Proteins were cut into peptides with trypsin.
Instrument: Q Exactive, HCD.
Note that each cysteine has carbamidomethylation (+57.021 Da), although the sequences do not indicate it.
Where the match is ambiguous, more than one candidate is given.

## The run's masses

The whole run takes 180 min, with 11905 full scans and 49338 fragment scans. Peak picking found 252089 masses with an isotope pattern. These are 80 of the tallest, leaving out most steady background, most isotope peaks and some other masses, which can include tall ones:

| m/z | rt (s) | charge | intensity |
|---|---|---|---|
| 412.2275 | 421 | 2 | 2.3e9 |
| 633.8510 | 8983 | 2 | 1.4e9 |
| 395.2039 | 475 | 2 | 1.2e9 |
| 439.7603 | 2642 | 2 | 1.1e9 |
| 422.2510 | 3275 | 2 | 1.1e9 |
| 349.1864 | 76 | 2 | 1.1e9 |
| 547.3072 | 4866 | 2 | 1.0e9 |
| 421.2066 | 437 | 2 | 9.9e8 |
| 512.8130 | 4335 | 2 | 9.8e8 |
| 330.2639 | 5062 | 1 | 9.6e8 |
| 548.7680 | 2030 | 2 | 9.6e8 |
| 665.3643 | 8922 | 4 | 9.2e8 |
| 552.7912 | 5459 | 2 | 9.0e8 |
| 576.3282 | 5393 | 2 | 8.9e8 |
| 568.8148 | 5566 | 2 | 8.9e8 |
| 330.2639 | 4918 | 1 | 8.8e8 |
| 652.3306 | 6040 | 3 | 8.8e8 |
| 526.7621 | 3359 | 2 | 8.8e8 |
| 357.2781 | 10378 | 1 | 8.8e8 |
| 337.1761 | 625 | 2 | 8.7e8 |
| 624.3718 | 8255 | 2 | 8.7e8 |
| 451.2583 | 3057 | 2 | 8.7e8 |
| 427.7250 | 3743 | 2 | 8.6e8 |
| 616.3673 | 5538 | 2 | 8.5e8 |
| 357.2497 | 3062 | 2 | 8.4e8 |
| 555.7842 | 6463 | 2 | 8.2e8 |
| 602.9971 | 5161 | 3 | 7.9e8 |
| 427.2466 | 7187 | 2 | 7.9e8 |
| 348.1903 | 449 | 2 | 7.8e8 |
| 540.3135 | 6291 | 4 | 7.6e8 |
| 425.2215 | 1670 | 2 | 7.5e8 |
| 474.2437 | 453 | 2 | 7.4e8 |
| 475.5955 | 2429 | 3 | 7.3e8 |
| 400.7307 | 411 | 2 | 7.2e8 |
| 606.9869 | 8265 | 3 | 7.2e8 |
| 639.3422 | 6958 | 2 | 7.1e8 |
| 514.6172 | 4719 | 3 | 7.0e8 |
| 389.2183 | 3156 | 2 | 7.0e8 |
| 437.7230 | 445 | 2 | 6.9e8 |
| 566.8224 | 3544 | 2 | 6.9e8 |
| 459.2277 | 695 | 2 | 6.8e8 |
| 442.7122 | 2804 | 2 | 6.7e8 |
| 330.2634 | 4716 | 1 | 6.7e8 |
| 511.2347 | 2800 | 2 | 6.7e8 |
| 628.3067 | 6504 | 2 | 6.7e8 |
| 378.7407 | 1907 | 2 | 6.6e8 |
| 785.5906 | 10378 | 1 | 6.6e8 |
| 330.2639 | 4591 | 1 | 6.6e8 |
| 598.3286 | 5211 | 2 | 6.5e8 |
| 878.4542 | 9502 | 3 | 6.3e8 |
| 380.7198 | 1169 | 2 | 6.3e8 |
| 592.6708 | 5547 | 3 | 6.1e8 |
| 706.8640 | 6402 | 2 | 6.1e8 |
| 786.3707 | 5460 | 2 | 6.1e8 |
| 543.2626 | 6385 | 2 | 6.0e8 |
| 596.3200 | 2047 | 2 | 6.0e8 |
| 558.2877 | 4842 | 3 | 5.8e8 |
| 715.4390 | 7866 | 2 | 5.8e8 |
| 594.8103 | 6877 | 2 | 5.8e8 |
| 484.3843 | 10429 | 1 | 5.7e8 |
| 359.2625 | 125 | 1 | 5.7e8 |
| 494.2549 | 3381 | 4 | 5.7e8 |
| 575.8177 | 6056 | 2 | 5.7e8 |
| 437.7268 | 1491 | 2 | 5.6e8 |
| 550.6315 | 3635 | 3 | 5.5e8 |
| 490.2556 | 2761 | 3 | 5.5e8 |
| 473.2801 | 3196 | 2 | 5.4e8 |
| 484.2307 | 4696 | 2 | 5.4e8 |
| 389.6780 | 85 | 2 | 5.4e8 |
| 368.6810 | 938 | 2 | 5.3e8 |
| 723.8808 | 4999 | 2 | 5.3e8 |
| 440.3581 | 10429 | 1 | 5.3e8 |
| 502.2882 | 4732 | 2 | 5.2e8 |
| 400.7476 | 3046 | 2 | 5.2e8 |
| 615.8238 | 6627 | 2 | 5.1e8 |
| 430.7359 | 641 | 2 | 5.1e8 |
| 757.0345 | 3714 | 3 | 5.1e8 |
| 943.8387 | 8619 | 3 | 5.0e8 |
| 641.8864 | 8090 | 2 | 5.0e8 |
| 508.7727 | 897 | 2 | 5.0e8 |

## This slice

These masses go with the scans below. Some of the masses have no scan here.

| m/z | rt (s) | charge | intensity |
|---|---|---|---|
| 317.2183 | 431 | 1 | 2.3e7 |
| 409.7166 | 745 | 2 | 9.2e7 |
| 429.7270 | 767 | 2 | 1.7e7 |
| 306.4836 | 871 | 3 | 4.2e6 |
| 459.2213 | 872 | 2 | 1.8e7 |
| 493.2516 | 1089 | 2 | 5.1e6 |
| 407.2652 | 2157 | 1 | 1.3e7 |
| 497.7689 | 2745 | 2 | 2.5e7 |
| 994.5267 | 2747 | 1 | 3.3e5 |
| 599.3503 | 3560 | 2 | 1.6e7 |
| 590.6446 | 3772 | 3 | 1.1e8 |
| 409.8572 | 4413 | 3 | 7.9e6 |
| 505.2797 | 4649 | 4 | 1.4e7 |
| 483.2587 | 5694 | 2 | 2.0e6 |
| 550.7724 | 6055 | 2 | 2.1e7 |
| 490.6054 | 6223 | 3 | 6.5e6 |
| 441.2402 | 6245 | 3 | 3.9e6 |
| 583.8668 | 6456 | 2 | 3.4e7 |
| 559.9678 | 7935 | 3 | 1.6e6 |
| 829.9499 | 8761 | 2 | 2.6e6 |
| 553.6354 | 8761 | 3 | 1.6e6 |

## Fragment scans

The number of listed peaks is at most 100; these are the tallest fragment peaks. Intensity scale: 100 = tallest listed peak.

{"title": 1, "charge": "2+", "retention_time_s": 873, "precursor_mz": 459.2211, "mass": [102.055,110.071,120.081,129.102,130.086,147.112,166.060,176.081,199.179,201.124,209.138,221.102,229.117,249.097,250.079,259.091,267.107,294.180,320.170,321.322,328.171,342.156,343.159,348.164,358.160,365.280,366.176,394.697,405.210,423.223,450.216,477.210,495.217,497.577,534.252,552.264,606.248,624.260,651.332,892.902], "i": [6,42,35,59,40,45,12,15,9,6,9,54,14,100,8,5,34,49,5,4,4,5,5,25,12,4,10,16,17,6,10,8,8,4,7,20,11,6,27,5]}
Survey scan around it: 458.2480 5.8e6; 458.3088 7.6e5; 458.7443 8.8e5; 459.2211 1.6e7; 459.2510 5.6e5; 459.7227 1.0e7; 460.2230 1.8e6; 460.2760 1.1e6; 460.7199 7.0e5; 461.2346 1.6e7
Best match: EHVEEFK (confidence 99%)
Fragment assignments: [(249.097, "b2-18"), (129.102, "y1-18"), (294.180, "y2"), (147.112, "y1"), (110.071, "imm(H)"), (130.086, "y1-17"), (120.081, "imm(F)"), (267.107, "b2"), (651.332, "y5"), (348.164, "b3-18"), (552.264, "y4"), (405.210, "y3-18"), (394.697, "y6(2+)"), (229.117, "internal-VE"), (358.160, "internal-VEE"), (606.248, "b5-18"), (450.216, "precursor-18(2+)"), (366.176, "b3"), (477.210, "b4-18"), (495.217, "b4"), (534.252, "y4-18"), (102.055, "a1"), (201.124, "internal-VE-28"), (624.260, "b5"), (423.223, "y3"), (259.091, "internal-EE")]

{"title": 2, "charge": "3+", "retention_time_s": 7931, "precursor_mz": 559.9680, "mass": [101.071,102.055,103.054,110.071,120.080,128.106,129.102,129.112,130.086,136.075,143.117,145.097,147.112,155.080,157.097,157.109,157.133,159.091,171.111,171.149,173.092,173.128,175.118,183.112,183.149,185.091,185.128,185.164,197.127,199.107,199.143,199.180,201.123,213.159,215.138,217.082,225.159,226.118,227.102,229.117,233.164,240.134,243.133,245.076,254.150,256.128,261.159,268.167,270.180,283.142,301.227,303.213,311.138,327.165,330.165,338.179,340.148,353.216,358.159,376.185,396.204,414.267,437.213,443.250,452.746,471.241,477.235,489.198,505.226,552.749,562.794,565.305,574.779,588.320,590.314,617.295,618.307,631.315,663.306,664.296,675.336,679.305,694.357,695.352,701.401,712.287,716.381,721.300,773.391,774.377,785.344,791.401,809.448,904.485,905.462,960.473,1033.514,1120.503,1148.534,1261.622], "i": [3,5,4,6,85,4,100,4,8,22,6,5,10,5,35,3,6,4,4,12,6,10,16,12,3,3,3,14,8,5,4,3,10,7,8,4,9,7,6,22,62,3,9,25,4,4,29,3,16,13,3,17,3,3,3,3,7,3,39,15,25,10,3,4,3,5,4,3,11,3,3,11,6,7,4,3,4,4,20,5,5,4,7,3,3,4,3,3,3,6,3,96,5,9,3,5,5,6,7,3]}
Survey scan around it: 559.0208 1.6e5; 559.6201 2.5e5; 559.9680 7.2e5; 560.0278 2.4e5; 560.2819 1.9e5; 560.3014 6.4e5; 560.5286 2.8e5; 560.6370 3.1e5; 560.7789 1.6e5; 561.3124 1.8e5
Best match: GVLFLDEIPEFDRK (confidence 85%); or GVLFLDELPEFDRK (confidence 10%)
The sequence fits with Ile and with Leu.
Fragment assignments (best match): [(129.102, "a2"), (791.401, "y6"), (120.080, "imm(F)"), (233.164, "internal-LF-28"), (358.159, "internal-LDE"), (157.097, "b2"), (261.159, "internal-LF"), (396.204, "y6(2+)"), (245.076, "internal-DE"), (229.117, "internal-LD"), (303.213, "y2"), (270.180, "b3"), (376.185, "internal-FLD"), (185.164, "internal-VL-28"), (505.226, "internal-FLDE"), (565.305, "y4"), (201.123, "internal-LD-28"), (147.112, "y1"), (904.485, "y7"), (243.133, "internal-EI"), (215.138, "internal-EI-28"), (130.086, "y1-17"), (213.159, "internal-VL"), (340.148, "internal-LDE-18"), (227.102, "internal-PE"), (774.377, "y6-17"), (574.779, "y9(2+)"), (471.241, "internal-LDEI"), (199.107, "internal-PE-28"), (102.055, "imm(E)"), (217.082, "internal-DE-28"), (129.112, "imm(R)"), (773.391, "y6-18"), (489.198, "internal-PEFD"), (452.746, "y7(2+)")]

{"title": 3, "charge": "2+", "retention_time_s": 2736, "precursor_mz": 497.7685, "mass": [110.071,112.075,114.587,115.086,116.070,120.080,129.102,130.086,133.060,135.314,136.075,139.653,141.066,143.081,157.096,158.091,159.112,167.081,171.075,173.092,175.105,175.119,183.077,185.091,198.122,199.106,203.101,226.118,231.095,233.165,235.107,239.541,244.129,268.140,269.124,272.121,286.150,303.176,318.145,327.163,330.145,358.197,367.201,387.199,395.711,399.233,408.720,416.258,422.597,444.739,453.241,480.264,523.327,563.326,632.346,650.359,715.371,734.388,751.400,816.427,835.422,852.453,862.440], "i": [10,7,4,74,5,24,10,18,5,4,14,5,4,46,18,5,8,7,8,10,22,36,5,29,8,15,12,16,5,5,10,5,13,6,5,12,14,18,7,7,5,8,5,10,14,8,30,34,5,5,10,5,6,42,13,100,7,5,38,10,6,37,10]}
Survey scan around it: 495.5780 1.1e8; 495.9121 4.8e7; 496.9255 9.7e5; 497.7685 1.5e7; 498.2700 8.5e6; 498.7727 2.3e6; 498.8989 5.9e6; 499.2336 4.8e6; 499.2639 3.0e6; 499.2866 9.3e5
Best match: AATTSFLQR (confidence 99%)
Fragment assignments: [(650.359, "y5"), (115.086, "a2"), (143.081, "b2"), (563.326, "y4"), (751.400, "y6"), (852.453, "y7"), (175.119, "y1"), (416.258, "y3"), (185.091, "internal-TT-18"), (120.080, "imm(F)"), (175.105, "internal-TT-28"), (303.176, "y2"), (226.118, "b3-18"), (286.150, "y2-17"), (632.346, "y5-18"), (244.129, "b3"), (203.101, "internal-TT"), (173.092, "internal-AT"), (453.241, "y8-18(2+)"), (235.107, "internal-SF"), (399.233, "y3-17"), (327.163, "b4-18"), (835.422, "y7-17"), (367.201, "y6-18(2+)"), (158.091, "y1-17")]

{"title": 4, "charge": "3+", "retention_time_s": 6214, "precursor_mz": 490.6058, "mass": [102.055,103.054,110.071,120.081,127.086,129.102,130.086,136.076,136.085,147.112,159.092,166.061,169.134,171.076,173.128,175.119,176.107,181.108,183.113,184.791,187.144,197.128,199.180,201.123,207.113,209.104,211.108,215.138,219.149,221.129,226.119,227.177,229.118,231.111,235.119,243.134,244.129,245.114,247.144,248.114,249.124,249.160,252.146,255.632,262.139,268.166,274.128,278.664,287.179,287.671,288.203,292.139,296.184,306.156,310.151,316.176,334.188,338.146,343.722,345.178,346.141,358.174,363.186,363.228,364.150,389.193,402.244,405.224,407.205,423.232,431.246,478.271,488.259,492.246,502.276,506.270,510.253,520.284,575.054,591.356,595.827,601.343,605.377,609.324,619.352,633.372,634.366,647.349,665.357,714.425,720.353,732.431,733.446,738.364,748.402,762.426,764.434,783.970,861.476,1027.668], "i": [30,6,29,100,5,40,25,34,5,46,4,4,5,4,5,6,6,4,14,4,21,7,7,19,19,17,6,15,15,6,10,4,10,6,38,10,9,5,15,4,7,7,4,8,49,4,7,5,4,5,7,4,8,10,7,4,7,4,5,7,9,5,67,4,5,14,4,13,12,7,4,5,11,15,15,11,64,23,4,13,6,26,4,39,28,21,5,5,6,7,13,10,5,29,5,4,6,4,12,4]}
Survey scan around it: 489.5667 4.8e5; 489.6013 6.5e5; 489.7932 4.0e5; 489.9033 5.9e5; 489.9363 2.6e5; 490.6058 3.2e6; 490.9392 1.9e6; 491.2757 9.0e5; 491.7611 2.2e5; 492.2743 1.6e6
Best match: VPHATLLEVFTDK (confidence 99%)
Fragment assignments: [(120.081, "imm(F)"), (363.186, "y3"), (510.253, "y4"), (262.139, "y2"), (147.112, "y1"), (129.102, "y1-18"), (609.324, "y5"), (235.119, "internal-PH"), (102.055, "imm(E)"), (738.364, "y6"), (110.071, "imm(H)"), (619.352, "b6"), (601.343, "b6-18"), (130.086, "y1-17"), (520.284, "internal-PHATL"), (187.144, "internal-TL-28"), (633.372, "internal-PHATLL"), (201.123, "internal-EV-28"), (209.104, "internal-HA"), (215.138, "internal-TL"), (219.149, "internal-VF-28"), (247.144, "internal-VF"), (492.246, "y4-18"), (591.356, "a6"), (720.353, "y6-18"), (405.224, "b4"), (861.476, "b8"), (407.205, "internal-PHAT"), (488.259, "b5-18"), (506.270, "b5"), (243.134, "internal-LE"), (306.156, "internal-PHA"), (229.118, "internal-EV"), (732.431, "b7"), (346.141, "internal-FTD-18"), (244.129, "y2-18"), (255.632, "y4(2+)"), (310.151, "internal-HAT"), (197.128, "b2"), (249.124, "internal-FT"), (334.188, "b3"), (423.232, "internal-HATL"), (199.180, "internal-LL-28"), (345.178, "y3-18"), (714.425, "b7-18"), (595.827, "b11-18(2+)"), (221.129, "internal-FT-28"), (211.108, "internal-EV-18"), (231.111, "internal-FT-18"), (245.114, "y2-17"), (364.150, "internal-FTD"), (169.134, "a2"), (292.139, "internal-HAT-18"), (181.108, "internal-HA-28"), (431.246, "b8(2+)"), (316.176, "b3-18"), (227.177, "internal-LL")]

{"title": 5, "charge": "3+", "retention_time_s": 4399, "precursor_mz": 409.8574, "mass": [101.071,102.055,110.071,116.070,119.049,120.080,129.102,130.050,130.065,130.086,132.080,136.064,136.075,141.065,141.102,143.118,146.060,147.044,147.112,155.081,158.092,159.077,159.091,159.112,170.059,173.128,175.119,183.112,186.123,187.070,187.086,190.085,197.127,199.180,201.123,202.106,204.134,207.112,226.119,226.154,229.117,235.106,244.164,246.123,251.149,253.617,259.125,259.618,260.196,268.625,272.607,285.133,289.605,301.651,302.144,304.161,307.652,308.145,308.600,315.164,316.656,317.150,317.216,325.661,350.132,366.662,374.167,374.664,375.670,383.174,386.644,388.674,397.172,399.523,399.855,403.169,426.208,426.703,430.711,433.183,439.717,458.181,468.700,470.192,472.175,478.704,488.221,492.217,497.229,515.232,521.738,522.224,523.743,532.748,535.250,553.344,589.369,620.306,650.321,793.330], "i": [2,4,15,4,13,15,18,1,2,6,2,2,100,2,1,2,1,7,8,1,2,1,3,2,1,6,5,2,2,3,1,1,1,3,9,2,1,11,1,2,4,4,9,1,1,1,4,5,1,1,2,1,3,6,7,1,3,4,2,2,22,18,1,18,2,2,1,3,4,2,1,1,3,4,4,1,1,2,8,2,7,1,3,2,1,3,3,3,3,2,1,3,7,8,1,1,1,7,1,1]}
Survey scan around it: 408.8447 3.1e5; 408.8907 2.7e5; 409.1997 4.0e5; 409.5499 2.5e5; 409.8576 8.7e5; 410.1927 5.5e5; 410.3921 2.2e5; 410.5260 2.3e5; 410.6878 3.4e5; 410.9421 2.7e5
Best match: unassigned

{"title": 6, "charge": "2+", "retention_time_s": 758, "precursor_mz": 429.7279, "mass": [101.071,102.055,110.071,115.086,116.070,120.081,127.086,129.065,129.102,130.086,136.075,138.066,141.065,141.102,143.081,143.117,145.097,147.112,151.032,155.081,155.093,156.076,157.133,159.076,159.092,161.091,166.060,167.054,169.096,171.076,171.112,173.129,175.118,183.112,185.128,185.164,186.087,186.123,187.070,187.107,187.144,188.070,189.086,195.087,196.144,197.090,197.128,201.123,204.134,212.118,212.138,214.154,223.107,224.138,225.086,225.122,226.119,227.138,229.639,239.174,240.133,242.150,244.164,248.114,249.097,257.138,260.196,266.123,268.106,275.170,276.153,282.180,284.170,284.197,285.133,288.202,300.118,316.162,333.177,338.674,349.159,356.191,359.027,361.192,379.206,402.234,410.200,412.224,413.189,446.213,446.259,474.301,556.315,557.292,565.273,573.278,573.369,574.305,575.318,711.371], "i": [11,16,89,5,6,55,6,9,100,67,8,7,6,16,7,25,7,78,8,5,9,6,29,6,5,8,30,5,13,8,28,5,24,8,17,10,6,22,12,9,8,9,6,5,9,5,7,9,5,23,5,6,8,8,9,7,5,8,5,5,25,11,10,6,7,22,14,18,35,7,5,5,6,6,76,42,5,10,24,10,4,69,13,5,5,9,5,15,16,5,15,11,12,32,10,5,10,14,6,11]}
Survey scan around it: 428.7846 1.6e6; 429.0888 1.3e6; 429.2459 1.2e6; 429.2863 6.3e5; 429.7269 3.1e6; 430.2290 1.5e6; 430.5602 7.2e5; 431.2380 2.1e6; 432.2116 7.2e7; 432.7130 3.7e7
Best match: FHQLGEK (confidence 99%)
Fragment assignments: [(129.102, "y1-18"), (110.071, "imm(H)"), (147.112, "y1"), (285.133, "b2"), (356.191, "y6(2+)"), (130.086, "y1-17"), (120.081, "imm(F)"), (557.292, "y5-17"), (333.177, "y3"), (257.138, "a2"), (102.055, "imm(E)"), (413.189, "b3"), (446.259, "y4"), (556.315, "y5-18"), (711.371, "y6"), (101.071, "imm(Q)"), (379.206, "internal-HQL"), (276.153, "y2")]

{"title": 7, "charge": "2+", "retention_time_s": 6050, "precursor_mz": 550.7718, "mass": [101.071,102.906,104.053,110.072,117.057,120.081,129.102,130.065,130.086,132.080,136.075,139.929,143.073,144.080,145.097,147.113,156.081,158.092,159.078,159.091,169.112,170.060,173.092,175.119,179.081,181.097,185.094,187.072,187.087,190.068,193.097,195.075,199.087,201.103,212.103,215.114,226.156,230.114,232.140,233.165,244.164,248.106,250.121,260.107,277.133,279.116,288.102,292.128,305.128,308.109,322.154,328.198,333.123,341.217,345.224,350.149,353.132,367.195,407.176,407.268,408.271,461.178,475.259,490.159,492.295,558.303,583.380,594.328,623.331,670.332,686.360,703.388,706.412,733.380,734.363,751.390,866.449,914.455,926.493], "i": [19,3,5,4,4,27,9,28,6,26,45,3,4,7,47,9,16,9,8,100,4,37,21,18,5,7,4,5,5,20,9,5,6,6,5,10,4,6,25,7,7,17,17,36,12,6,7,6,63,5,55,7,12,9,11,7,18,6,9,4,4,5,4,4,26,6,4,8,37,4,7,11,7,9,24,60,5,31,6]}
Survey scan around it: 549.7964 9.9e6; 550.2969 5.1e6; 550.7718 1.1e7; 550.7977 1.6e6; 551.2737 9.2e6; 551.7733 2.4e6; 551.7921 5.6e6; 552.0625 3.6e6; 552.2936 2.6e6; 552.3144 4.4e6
Best match: WYQMFIGR (confidence 99%)
Fragment assignments: [(159.091, "imm(W)"), (751.390, "y6"), (322.154, "a2"), (136.075, "imm(Y)"), (623.331, "y5"), (260.107, "internal-QM"), (914.455, "y7"), (120.081, "imm(F)"), (492.295, "y4"), (232.140, "y2"), (734.363, "y6-17"), (101.071, "imm(Q)"), (175.119, "y1"), (345.224, "y3"), (215.114, "y2-17"), (158.092, "y1-17"), (407.176, "internal-QMF"), (350.149, "b2"), (328.198, "y3-17"), (292.128, "internal-YQ"), (279.116, "internal-MF"), (104.053, "imm(M)"), (461.178, "b3-17")]

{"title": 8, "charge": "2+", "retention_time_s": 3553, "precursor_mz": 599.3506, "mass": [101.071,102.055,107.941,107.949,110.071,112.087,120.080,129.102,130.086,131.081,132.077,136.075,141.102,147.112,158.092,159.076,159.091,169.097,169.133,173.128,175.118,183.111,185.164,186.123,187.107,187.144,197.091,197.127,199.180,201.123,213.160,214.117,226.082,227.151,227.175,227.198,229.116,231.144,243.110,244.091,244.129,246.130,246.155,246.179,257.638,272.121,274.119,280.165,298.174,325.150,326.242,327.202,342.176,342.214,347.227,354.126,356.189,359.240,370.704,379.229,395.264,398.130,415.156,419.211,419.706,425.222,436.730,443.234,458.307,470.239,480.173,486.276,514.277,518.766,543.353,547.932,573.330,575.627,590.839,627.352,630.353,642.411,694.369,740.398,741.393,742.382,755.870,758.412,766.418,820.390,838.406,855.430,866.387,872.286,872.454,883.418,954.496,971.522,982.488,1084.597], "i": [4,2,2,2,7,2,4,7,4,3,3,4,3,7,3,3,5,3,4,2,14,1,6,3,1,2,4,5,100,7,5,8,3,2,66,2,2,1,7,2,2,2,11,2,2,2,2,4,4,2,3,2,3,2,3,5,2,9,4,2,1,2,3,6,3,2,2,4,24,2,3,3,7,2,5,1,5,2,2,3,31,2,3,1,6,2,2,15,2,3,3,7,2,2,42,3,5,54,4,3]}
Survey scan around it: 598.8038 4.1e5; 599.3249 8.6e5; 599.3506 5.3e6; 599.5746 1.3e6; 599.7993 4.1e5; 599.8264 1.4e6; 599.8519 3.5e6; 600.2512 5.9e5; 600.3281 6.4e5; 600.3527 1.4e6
Best match: IIVNQGDVIAR (confidence 99%)
Fragment assignments: [(199.180, "a2"), (227.175, "b2"), (971.522, "y9"), (872.454, "y8"), (630.353, "y6"), (458.307, "y4"), (758.412, "y7"), (175.118, "y1"), (246.155, "y2"), (359.240, "y3"), (214.117, "internal-VN"), (855.430, "y8-17"), (185.164, "internal-IV-28"), (741.393, "y7-17"), (954.496, "y9-17"), (213.160, "internal-IV"), (573.330, "y5"), (101.071, "imm(Q)"), (370.704, "y7-18(2+)"), (186.123, "internal-VN-28"), (342.176, "internal-VNQ"), (326.242, "b3"), (1084.597, "y10"), (158.092, "y1-17"), (415.156, "internal-NQGD"), (327.202, "internal-IVN"), (436.730, "y8(2+)"), (272.121, "internal-GDV"), (590.839, "precursor-17(2+)"), (112.087, "imm(R-17)"), (342.214, "y3-17"), (740.398, "b7")]

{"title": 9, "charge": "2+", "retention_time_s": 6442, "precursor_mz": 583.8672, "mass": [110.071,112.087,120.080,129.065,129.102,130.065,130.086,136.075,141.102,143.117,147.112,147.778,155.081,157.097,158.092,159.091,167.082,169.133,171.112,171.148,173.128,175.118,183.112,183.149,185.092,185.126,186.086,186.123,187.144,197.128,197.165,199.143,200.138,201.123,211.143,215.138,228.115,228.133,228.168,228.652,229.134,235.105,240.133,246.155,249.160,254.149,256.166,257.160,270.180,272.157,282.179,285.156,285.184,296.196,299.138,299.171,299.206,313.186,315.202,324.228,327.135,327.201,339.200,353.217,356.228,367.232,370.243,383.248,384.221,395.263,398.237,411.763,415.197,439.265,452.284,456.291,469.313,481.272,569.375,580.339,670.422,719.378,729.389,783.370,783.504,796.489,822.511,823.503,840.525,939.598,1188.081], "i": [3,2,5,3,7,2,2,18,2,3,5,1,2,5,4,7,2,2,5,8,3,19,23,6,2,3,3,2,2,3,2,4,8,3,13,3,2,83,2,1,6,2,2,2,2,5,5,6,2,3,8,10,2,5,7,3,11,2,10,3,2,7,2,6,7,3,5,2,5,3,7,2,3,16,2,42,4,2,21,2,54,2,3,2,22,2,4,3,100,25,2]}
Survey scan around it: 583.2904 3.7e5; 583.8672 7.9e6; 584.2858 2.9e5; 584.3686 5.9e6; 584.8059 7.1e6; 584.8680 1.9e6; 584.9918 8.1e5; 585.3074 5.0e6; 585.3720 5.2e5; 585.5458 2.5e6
Best match: AGVVGLTLPLAR (confidence 99%)
Fragment assignments: [(840.525, "y8"), (228.133, "b3"), (670.422, "y6"), (456.291, "y4"), (939.598, "y9"), (783.504, "y7"), (569.375, "y5"), (175.118, "y1"), (439.265, "y4-17"), (211.143, "internal-LP"), (299.206, "a4"), (171.148, "internal-VV-28"), (200.138, "a3"), (282.179, "internal-PLA"), (356.228, "a5"), (129.102, "internal-GV-28"), (327.201, "b4"), (183.149, "internal-LP-28"), (157.097, "internal-GV"), (254.149, "internal-GLT-18"), (171.112, "internal-GL"), (256.166, "internal-GVV"), (384.221, "b5"), (158.092, "y1-17"), (199.143, "internal-VV"), (822.511, "y8-18"), (197.128, "internal-LT-18"), (215.138, "internal-LT"), (272.157, "internal-GLT"), (395.263, "internal-LPLA"), (129.065, "b2"), (823.503, "y8-17"), (324.228, "internal-LPL"), (143.117, "internal-GL-28"), (185.126, "internal-LA"), (580.339, "b7-18"), (383.248, "y7-18(2+)"), (313.186, "internal-GVVG"), (411.763, "y8-18(2+)"), (270.180, "internal-VGL"), (246.155, "y2"), (187.144, "internal-LT-28"), (112.087, "imm(R-17)")]

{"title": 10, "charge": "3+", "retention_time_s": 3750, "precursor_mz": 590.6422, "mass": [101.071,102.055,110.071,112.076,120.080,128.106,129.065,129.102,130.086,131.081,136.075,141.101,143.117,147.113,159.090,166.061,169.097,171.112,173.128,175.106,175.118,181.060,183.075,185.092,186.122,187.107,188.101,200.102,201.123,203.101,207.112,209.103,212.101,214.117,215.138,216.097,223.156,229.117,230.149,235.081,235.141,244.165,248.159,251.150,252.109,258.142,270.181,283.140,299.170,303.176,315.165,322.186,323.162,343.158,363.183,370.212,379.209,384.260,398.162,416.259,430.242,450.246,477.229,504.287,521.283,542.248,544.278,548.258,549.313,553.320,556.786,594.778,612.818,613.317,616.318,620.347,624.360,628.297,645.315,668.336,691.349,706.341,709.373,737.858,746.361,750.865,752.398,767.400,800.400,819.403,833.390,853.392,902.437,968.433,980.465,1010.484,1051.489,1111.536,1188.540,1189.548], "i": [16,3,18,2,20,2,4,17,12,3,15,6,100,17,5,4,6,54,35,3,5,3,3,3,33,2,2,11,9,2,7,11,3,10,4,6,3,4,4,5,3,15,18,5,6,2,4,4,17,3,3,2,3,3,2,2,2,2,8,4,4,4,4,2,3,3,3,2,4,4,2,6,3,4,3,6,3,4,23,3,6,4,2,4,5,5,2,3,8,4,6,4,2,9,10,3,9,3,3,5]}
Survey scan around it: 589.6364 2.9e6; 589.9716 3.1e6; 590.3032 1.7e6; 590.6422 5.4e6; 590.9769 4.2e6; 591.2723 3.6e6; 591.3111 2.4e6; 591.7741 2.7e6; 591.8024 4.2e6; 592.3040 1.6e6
Best match: AVVAQIHAFSTPANDTK (confidence 99%)
Fragment assignments: [(143.117, "a2"), (171.112, "b2"), (645.315, "y6"), (120.080, "imm(F)"), (110.071, "imm(H)"), (248.159, "y2"), (299.170, "internal-VAQ"), (129.102, "y1-18"), (147.113, "y1"), (101.071, "imm(Q)"), (130.086, "y1-17"), (200.102, "internal-AQ"), (209.103, "internal-HA"), (980.465, "y9"), (1051.489, "y10"), (398.162, "internal-PAND"), (800.400, "y15(2+)"), (169.097, "internal-PA"), (141.101, "internal-PA-28"), (594.778, "y11(2+)"), (833.390, "y8"), (251.150, "internal-IH"), (746.361, "y7"), (750.865, "y14(2+)"), (270.181, "b3"), (283.140, "internal-PAN"), (230.149, "y2-18"), (477.229, "y4"), (628.297, "y6-17"), (706.341, "y13-18(2+)"), (323.162, "y6(2+)"), (1188.540, "y11"), (548.258, "y5"), (322.186, "internal-IHA"), (363.183, "y3"), (379.209, "internal-QIH")]

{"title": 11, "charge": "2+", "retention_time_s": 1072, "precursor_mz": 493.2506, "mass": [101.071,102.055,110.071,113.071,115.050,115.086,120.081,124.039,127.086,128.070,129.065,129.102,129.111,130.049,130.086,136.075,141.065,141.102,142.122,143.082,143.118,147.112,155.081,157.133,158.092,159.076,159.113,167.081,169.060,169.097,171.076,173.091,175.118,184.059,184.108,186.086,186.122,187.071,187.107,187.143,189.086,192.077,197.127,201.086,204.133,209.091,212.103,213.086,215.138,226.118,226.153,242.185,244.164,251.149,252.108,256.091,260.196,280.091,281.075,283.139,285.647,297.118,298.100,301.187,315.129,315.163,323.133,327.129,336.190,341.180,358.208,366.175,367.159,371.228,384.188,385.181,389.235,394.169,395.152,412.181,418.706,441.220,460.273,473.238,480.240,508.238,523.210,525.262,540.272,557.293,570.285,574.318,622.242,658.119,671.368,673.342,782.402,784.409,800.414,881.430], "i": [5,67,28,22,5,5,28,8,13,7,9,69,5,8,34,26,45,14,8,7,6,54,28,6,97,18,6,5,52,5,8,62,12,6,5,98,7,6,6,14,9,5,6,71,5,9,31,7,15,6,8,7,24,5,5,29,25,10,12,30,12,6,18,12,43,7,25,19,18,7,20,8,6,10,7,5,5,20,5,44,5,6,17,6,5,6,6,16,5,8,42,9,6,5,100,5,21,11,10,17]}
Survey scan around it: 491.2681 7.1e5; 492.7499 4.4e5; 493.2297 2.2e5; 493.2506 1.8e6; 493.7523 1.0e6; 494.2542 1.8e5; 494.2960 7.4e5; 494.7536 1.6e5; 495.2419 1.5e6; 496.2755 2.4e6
Best match: NAEPNAELK (confidence 99%)
Fragment assignments: [(671.368, "y6"), (186.086, "b2"), (158.092, "a2"), (129.102, "y1-18"), (102.055, "imm(E)"), (147.112, "y1"), (169.060, "b2-17"), (412.181, "b4"), (315.129, "b3"), (130.086, "y1-17"), (283.139, "internal-PNA"), (260.196, "y2"), (782.402, "y7-18"), (394.169, "b4-18"), (336.190, "y6(2+)"), (298.100, "b3-17"), (460.273, "y4"), (525.262, "internal-PNAEL"), (800.414, "y7"), (371.228, "y3-18"), (574.318, "y5"), (557.293, "y5-17"), (242.185, "y2-18"), (384.188, "a4"), (297.118, "b3-18"), (395.152, "b4-17"), (389.235, "y3")]

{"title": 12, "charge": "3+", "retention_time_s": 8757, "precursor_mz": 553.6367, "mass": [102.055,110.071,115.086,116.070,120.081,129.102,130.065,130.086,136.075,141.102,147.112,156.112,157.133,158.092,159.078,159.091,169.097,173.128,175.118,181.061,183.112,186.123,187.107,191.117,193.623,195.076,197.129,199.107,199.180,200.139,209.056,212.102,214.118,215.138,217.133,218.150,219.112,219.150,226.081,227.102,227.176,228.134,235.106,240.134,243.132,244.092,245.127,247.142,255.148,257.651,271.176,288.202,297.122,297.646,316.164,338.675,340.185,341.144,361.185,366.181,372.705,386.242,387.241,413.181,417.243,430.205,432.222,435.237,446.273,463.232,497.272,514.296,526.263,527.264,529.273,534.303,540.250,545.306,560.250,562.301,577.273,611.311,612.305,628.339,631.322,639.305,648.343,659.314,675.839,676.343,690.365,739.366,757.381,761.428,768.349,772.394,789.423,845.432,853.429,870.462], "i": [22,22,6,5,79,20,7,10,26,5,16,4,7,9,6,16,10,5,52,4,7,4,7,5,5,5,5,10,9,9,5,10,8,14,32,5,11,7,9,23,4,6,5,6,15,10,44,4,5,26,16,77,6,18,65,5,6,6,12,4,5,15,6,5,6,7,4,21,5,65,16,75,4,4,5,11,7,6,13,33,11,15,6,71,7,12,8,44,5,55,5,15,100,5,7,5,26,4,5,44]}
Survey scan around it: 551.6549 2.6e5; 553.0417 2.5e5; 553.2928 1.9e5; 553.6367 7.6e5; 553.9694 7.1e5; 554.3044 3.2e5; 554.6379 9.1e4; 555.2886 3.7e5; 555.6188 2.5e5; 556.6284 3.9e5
Best match: PFAFVNILENPEIR (confidence 99%)
Fragment assignments: [(757.381, "y6"), (120.081, "imm(F)"), (288.202, "y2"), (514.296, "y4"), (628.339, "y5"), (463.232, "b4"), (316.164, "b3"), (676.343, "b6"), (175.118, "y1"), (659.314, "b6-17"), (245.127, "b2"), (870.462, "y7"), (562.301, "b5"), (217.133, "a2"), (789.423, "b7"), (257.651, "y4(2+)"), (227.102, "internal-PE"), (102.055, "imm(E)"), (435.237, "a4"), (271.176, "y2-17"), (497.272, "y4-17"), (611.311, "y5-17"), (243.132, "internal-LE"), (739.366, "y6-18"), (215.138, "internal-LE-28"), (361.185, "internal-FVN"), (534.303, "a5"), (219.112, "internal-FA"), (212.102, "internal-NP"), (199.107, "internal-PE-28"), (244.092, "internal-EN"), (199.180, "internal-IL-28"), (158.092, "y1-17"), (200.139, "internal-NI-28"), (226.081, "internal-EN-18"), (648.343, "a6"), (214.118, "internal-VN"), (219.150, "internal-FV-28"), (228.134, "internal-NI"), (341.144, "internal-ENP"), (340.185, "internal-PEI"), (417.243, "y3"), (191.117, "internal-FA-28"), (761.428, "a7"), (772.394, "b7-17"), (227.176, "internal-IL"), (432.222, "internal-AFVN"), (186.123, "internal-VN-28"), (247.142, "internal-FV"), (366.181, "internal-FAF")]

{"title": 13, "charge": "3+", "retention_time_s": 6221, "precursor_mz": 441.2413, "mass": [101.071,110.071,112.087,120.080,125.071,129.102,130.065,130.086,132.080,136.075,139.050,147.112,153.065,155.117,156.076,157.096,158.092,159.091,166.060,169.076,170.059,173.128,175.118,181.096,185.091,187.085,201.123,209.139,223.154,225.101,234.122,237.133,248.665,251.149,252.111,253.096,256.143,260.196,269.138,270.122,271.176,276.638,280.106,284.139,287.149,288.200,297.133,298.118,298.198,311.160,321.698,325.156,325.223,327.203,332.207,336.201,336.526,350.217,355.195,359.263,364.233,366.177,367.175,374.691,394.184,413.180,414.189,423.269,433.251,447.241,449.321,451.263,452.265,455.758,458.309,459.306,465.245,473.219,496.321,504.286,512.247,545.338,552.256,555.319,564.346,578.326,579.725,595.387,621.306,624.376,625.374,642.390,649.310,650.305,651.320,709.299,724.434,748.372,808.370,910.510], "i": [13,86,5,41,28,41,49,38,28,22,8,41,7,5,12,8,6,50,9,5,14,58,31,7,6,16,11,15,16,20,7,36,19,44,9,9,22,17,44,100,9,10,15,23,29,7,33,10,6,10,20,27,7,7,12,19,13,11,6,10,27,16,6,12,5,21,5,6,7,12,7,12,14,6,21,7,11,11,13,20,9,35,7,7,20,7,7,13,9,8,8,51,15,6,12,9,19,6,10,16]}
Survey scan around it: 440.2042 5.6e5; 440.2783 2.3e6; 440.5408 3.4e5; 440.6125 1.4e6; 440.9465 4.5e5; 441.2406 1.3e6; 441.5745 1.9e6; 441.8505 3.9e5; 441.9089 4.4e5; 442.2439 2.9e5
Best match: QWPWEVHVIK (confidence 99%)
Fragment assignments: [(110.071, "imm(H)"), (159.091, "imm(W)"), (129.102, "y1-18"), (147.112, "y1"), (130.086, "y1-17"), (297.133, "b2-18"), (287.149, "a2"), (413.180, "internal-PWE"), (504.286, "y8(2+)"), (336.201, "internal-VHV"), (724.434, "y6"), (248.665, "y4(2+)"), (260.196, "y2"), (366.177, "internal-EVH"), (910.510, "y7"), (649.310, "internal-PWEVH"), (595.387, "y5"), (496.321, "y4"), (336.526, "y8(3+)"), (101.071, "a1"), (447.241, "y7-17(2+)"), (473.219, "b7-18(2+)"), (350.217, "internal-HVI"), (465.245, "internal-EVHV"), (808.370, "b6-18"), (359.263, "y3"), (298.118, "b2-17"), (512.247, "internal-PWEV"), (709.299, "b5-18"), (552.256, "internal-WEVH"), (748.372, "internal-PWEVHV"), (298.198, "y5(2+)"), (455.758, "y7(2+)"), (394.184, "b3-18")]
Another precursor seems to contribute: TVLHLIPSGILR, 3+, precursor 440.28. Ions: y1 175.118, b2 201.123, y2 288.200, b4 451.263, y4 458.309, y5 545.338, b5 564.346, y6 642.390

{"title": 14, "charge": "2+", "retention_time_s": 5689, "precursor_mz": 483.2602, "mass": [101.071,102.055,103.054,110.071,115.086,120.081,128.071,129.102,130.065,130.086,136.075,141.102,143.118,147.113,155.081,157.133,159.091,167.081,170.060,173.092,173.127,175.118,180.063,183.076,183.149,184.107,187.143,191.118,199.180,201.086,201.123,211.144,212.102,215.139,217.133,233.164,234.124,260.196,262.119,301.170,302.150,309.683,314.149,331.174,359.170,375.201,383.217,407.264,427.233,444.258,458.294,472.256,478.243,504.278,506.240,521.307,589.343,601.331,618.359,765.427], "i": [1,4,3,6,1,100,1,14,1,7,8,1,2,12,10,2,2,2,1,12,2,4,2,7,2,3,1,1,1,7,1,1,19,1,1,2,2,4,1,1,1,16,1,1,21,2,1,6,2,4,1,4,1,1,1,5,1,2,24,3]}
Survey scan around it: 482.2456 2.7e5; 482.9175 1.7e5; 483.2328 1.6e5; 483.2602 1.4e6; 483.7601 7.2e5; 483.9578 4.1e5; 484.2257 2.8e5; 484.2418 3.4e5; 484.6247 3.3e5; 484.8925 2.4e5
Best match: EAFPNFLK (confidence 98%)
Fragment assignments: [(120.081, "imm(F)"), (618.359, "y5"), (359.170, "internal-FPN"), (212.102, "internal-PN"), (309.683, "y5(2+)"), (129.102, "y1-18"), (173.092, "a2"), (147.113, "y1"), (130.086, "y1-17"), (183.076, "b2-18"), (201.086, "b2"), (407.264, "y3"), (521.307, "y4"), (102.055, "a1"), (260.196, "y2"), (472.256, "internal-PNFL"), (765.427, "y6"), (184.107, "internal-PN-28"), (234.124, "internal-NF-28"), (375.201, "internal-NFL"), (601.331, "y5-17"), (504.278, "y4-17"), (262.119, "internal-NF"), (383.217, "y6(2+)"), (506.240, "internal-FPNF"), (301.170, "y5-17(2+)")]

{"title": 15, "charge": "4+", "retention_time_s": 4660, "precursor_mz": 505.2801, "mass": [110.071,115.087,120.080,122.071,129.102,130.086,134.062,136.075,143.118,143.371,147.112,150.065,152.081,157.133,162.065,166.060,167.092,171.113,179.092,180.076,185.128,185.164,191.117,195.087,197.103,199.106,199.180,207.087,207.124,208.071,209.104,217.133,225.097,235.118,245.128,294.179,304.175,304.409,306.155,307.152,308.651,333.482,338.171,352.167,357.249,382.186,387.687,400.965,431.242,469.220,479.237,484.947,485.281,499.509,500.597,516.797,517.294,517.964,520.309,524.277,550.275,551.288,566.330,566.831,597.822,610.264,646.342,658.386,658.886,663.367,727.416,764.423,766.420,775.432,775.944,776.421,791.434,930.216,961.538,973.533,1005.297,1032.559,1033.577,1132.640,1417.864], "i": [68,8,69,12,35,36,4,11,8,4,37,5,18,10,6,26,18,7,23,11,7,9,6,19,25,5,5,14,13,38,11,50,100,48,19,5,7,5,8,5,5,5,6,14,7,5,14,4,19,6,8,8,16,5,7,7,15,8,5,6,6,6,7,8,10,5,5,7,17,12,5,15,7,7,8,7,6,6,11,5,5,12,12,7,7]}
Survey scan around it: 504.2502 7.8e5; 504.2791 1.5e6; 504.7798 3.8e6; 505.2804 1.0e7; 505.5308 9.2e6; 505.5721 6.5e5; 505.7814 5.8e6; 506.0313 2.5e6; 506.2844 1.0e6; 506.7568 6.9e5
Best match: no confident match

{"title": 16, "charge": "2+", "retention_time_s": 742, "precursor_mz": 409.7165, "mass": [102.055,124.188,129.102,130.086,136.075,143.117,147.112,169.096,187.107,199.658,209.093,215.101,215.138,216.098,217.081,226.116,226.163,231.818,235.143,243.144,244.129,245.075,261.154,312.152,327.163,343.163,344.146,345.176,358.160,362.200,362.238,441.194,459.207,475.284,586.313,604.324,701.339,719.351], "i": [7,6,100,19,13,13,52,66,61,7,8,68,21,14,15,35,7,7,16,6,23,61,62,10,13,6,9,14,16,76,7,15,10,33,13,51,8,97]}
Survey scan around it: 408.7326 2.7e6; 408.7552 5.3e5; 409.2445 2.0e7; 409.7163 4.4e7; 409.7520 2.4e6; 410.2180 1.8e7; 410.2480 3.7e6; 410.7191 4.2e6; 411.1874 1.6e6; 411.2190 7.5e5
Best match: VDELTNK (confidence 99%)
Fragment assignments: [(129.102, "y1-18"), (719.351, "y6"), (362.200, "y3"), (215.101, "b2"), (261.154, "y2"), (187.107, "a2"), (245.075, "internal-DE"), (147.112, "y1"), (604.324, "y5"), (475.284, "y4"), (244.129, "y2-17"), (215.138, "internal-LT"), (130.086, "y1-17"), (358.160, "internal-DEL"), (217.081, "internal-DE-28"), (345.176, "y3-17"), (216.098, "internal-TN"), (586.313, "y5-18"), (459.207, "internal-DELT"), (344.146, "b3"), (701.339, "y6-18"), (102.055, "imm(E)"), (243.144, "y2-18")]

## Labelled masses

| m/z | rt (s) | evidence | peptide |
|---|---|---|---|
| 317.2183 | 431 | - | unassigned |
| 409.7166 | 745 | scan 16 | VDELTNK |
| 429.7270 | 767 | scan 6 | FHQLGEK |
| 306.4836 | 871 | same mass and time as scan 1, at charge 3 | EHVEEFK |
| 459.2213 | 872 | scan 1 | EHVEEFK |
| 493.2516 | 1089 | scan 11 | NAEPNAELK |
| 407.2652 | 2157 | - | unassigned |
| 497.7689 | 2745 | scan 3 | AATTSFLQR |
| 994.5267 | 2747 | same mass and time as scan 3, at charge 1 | AATTSFLQR |
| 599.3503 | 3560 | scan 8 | IIVNQGDVIAR |
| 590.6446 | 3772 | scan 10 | AVVAQIHAFSTPANDTK |
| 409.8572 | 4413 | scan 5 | unassigned |
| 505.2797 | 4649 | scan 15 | unassigned |
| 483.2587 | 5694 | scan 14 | EAFPNFLK |
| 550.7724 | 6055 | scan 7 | WYQMFIGR |
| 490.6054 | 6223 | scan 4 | VPHATLLEVFTDK |
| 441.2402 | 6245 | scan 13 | QWPWEVHVIK |
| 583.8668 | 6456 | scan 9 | AGVVGLTLPLAR |
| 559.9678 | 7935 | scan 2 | GVLFLDEIPEFDRK |
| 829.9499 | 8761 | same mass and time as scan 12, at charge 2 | PFAFVNILENPEIR |
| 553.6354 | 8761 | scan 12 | PFAFVNILENPEIR |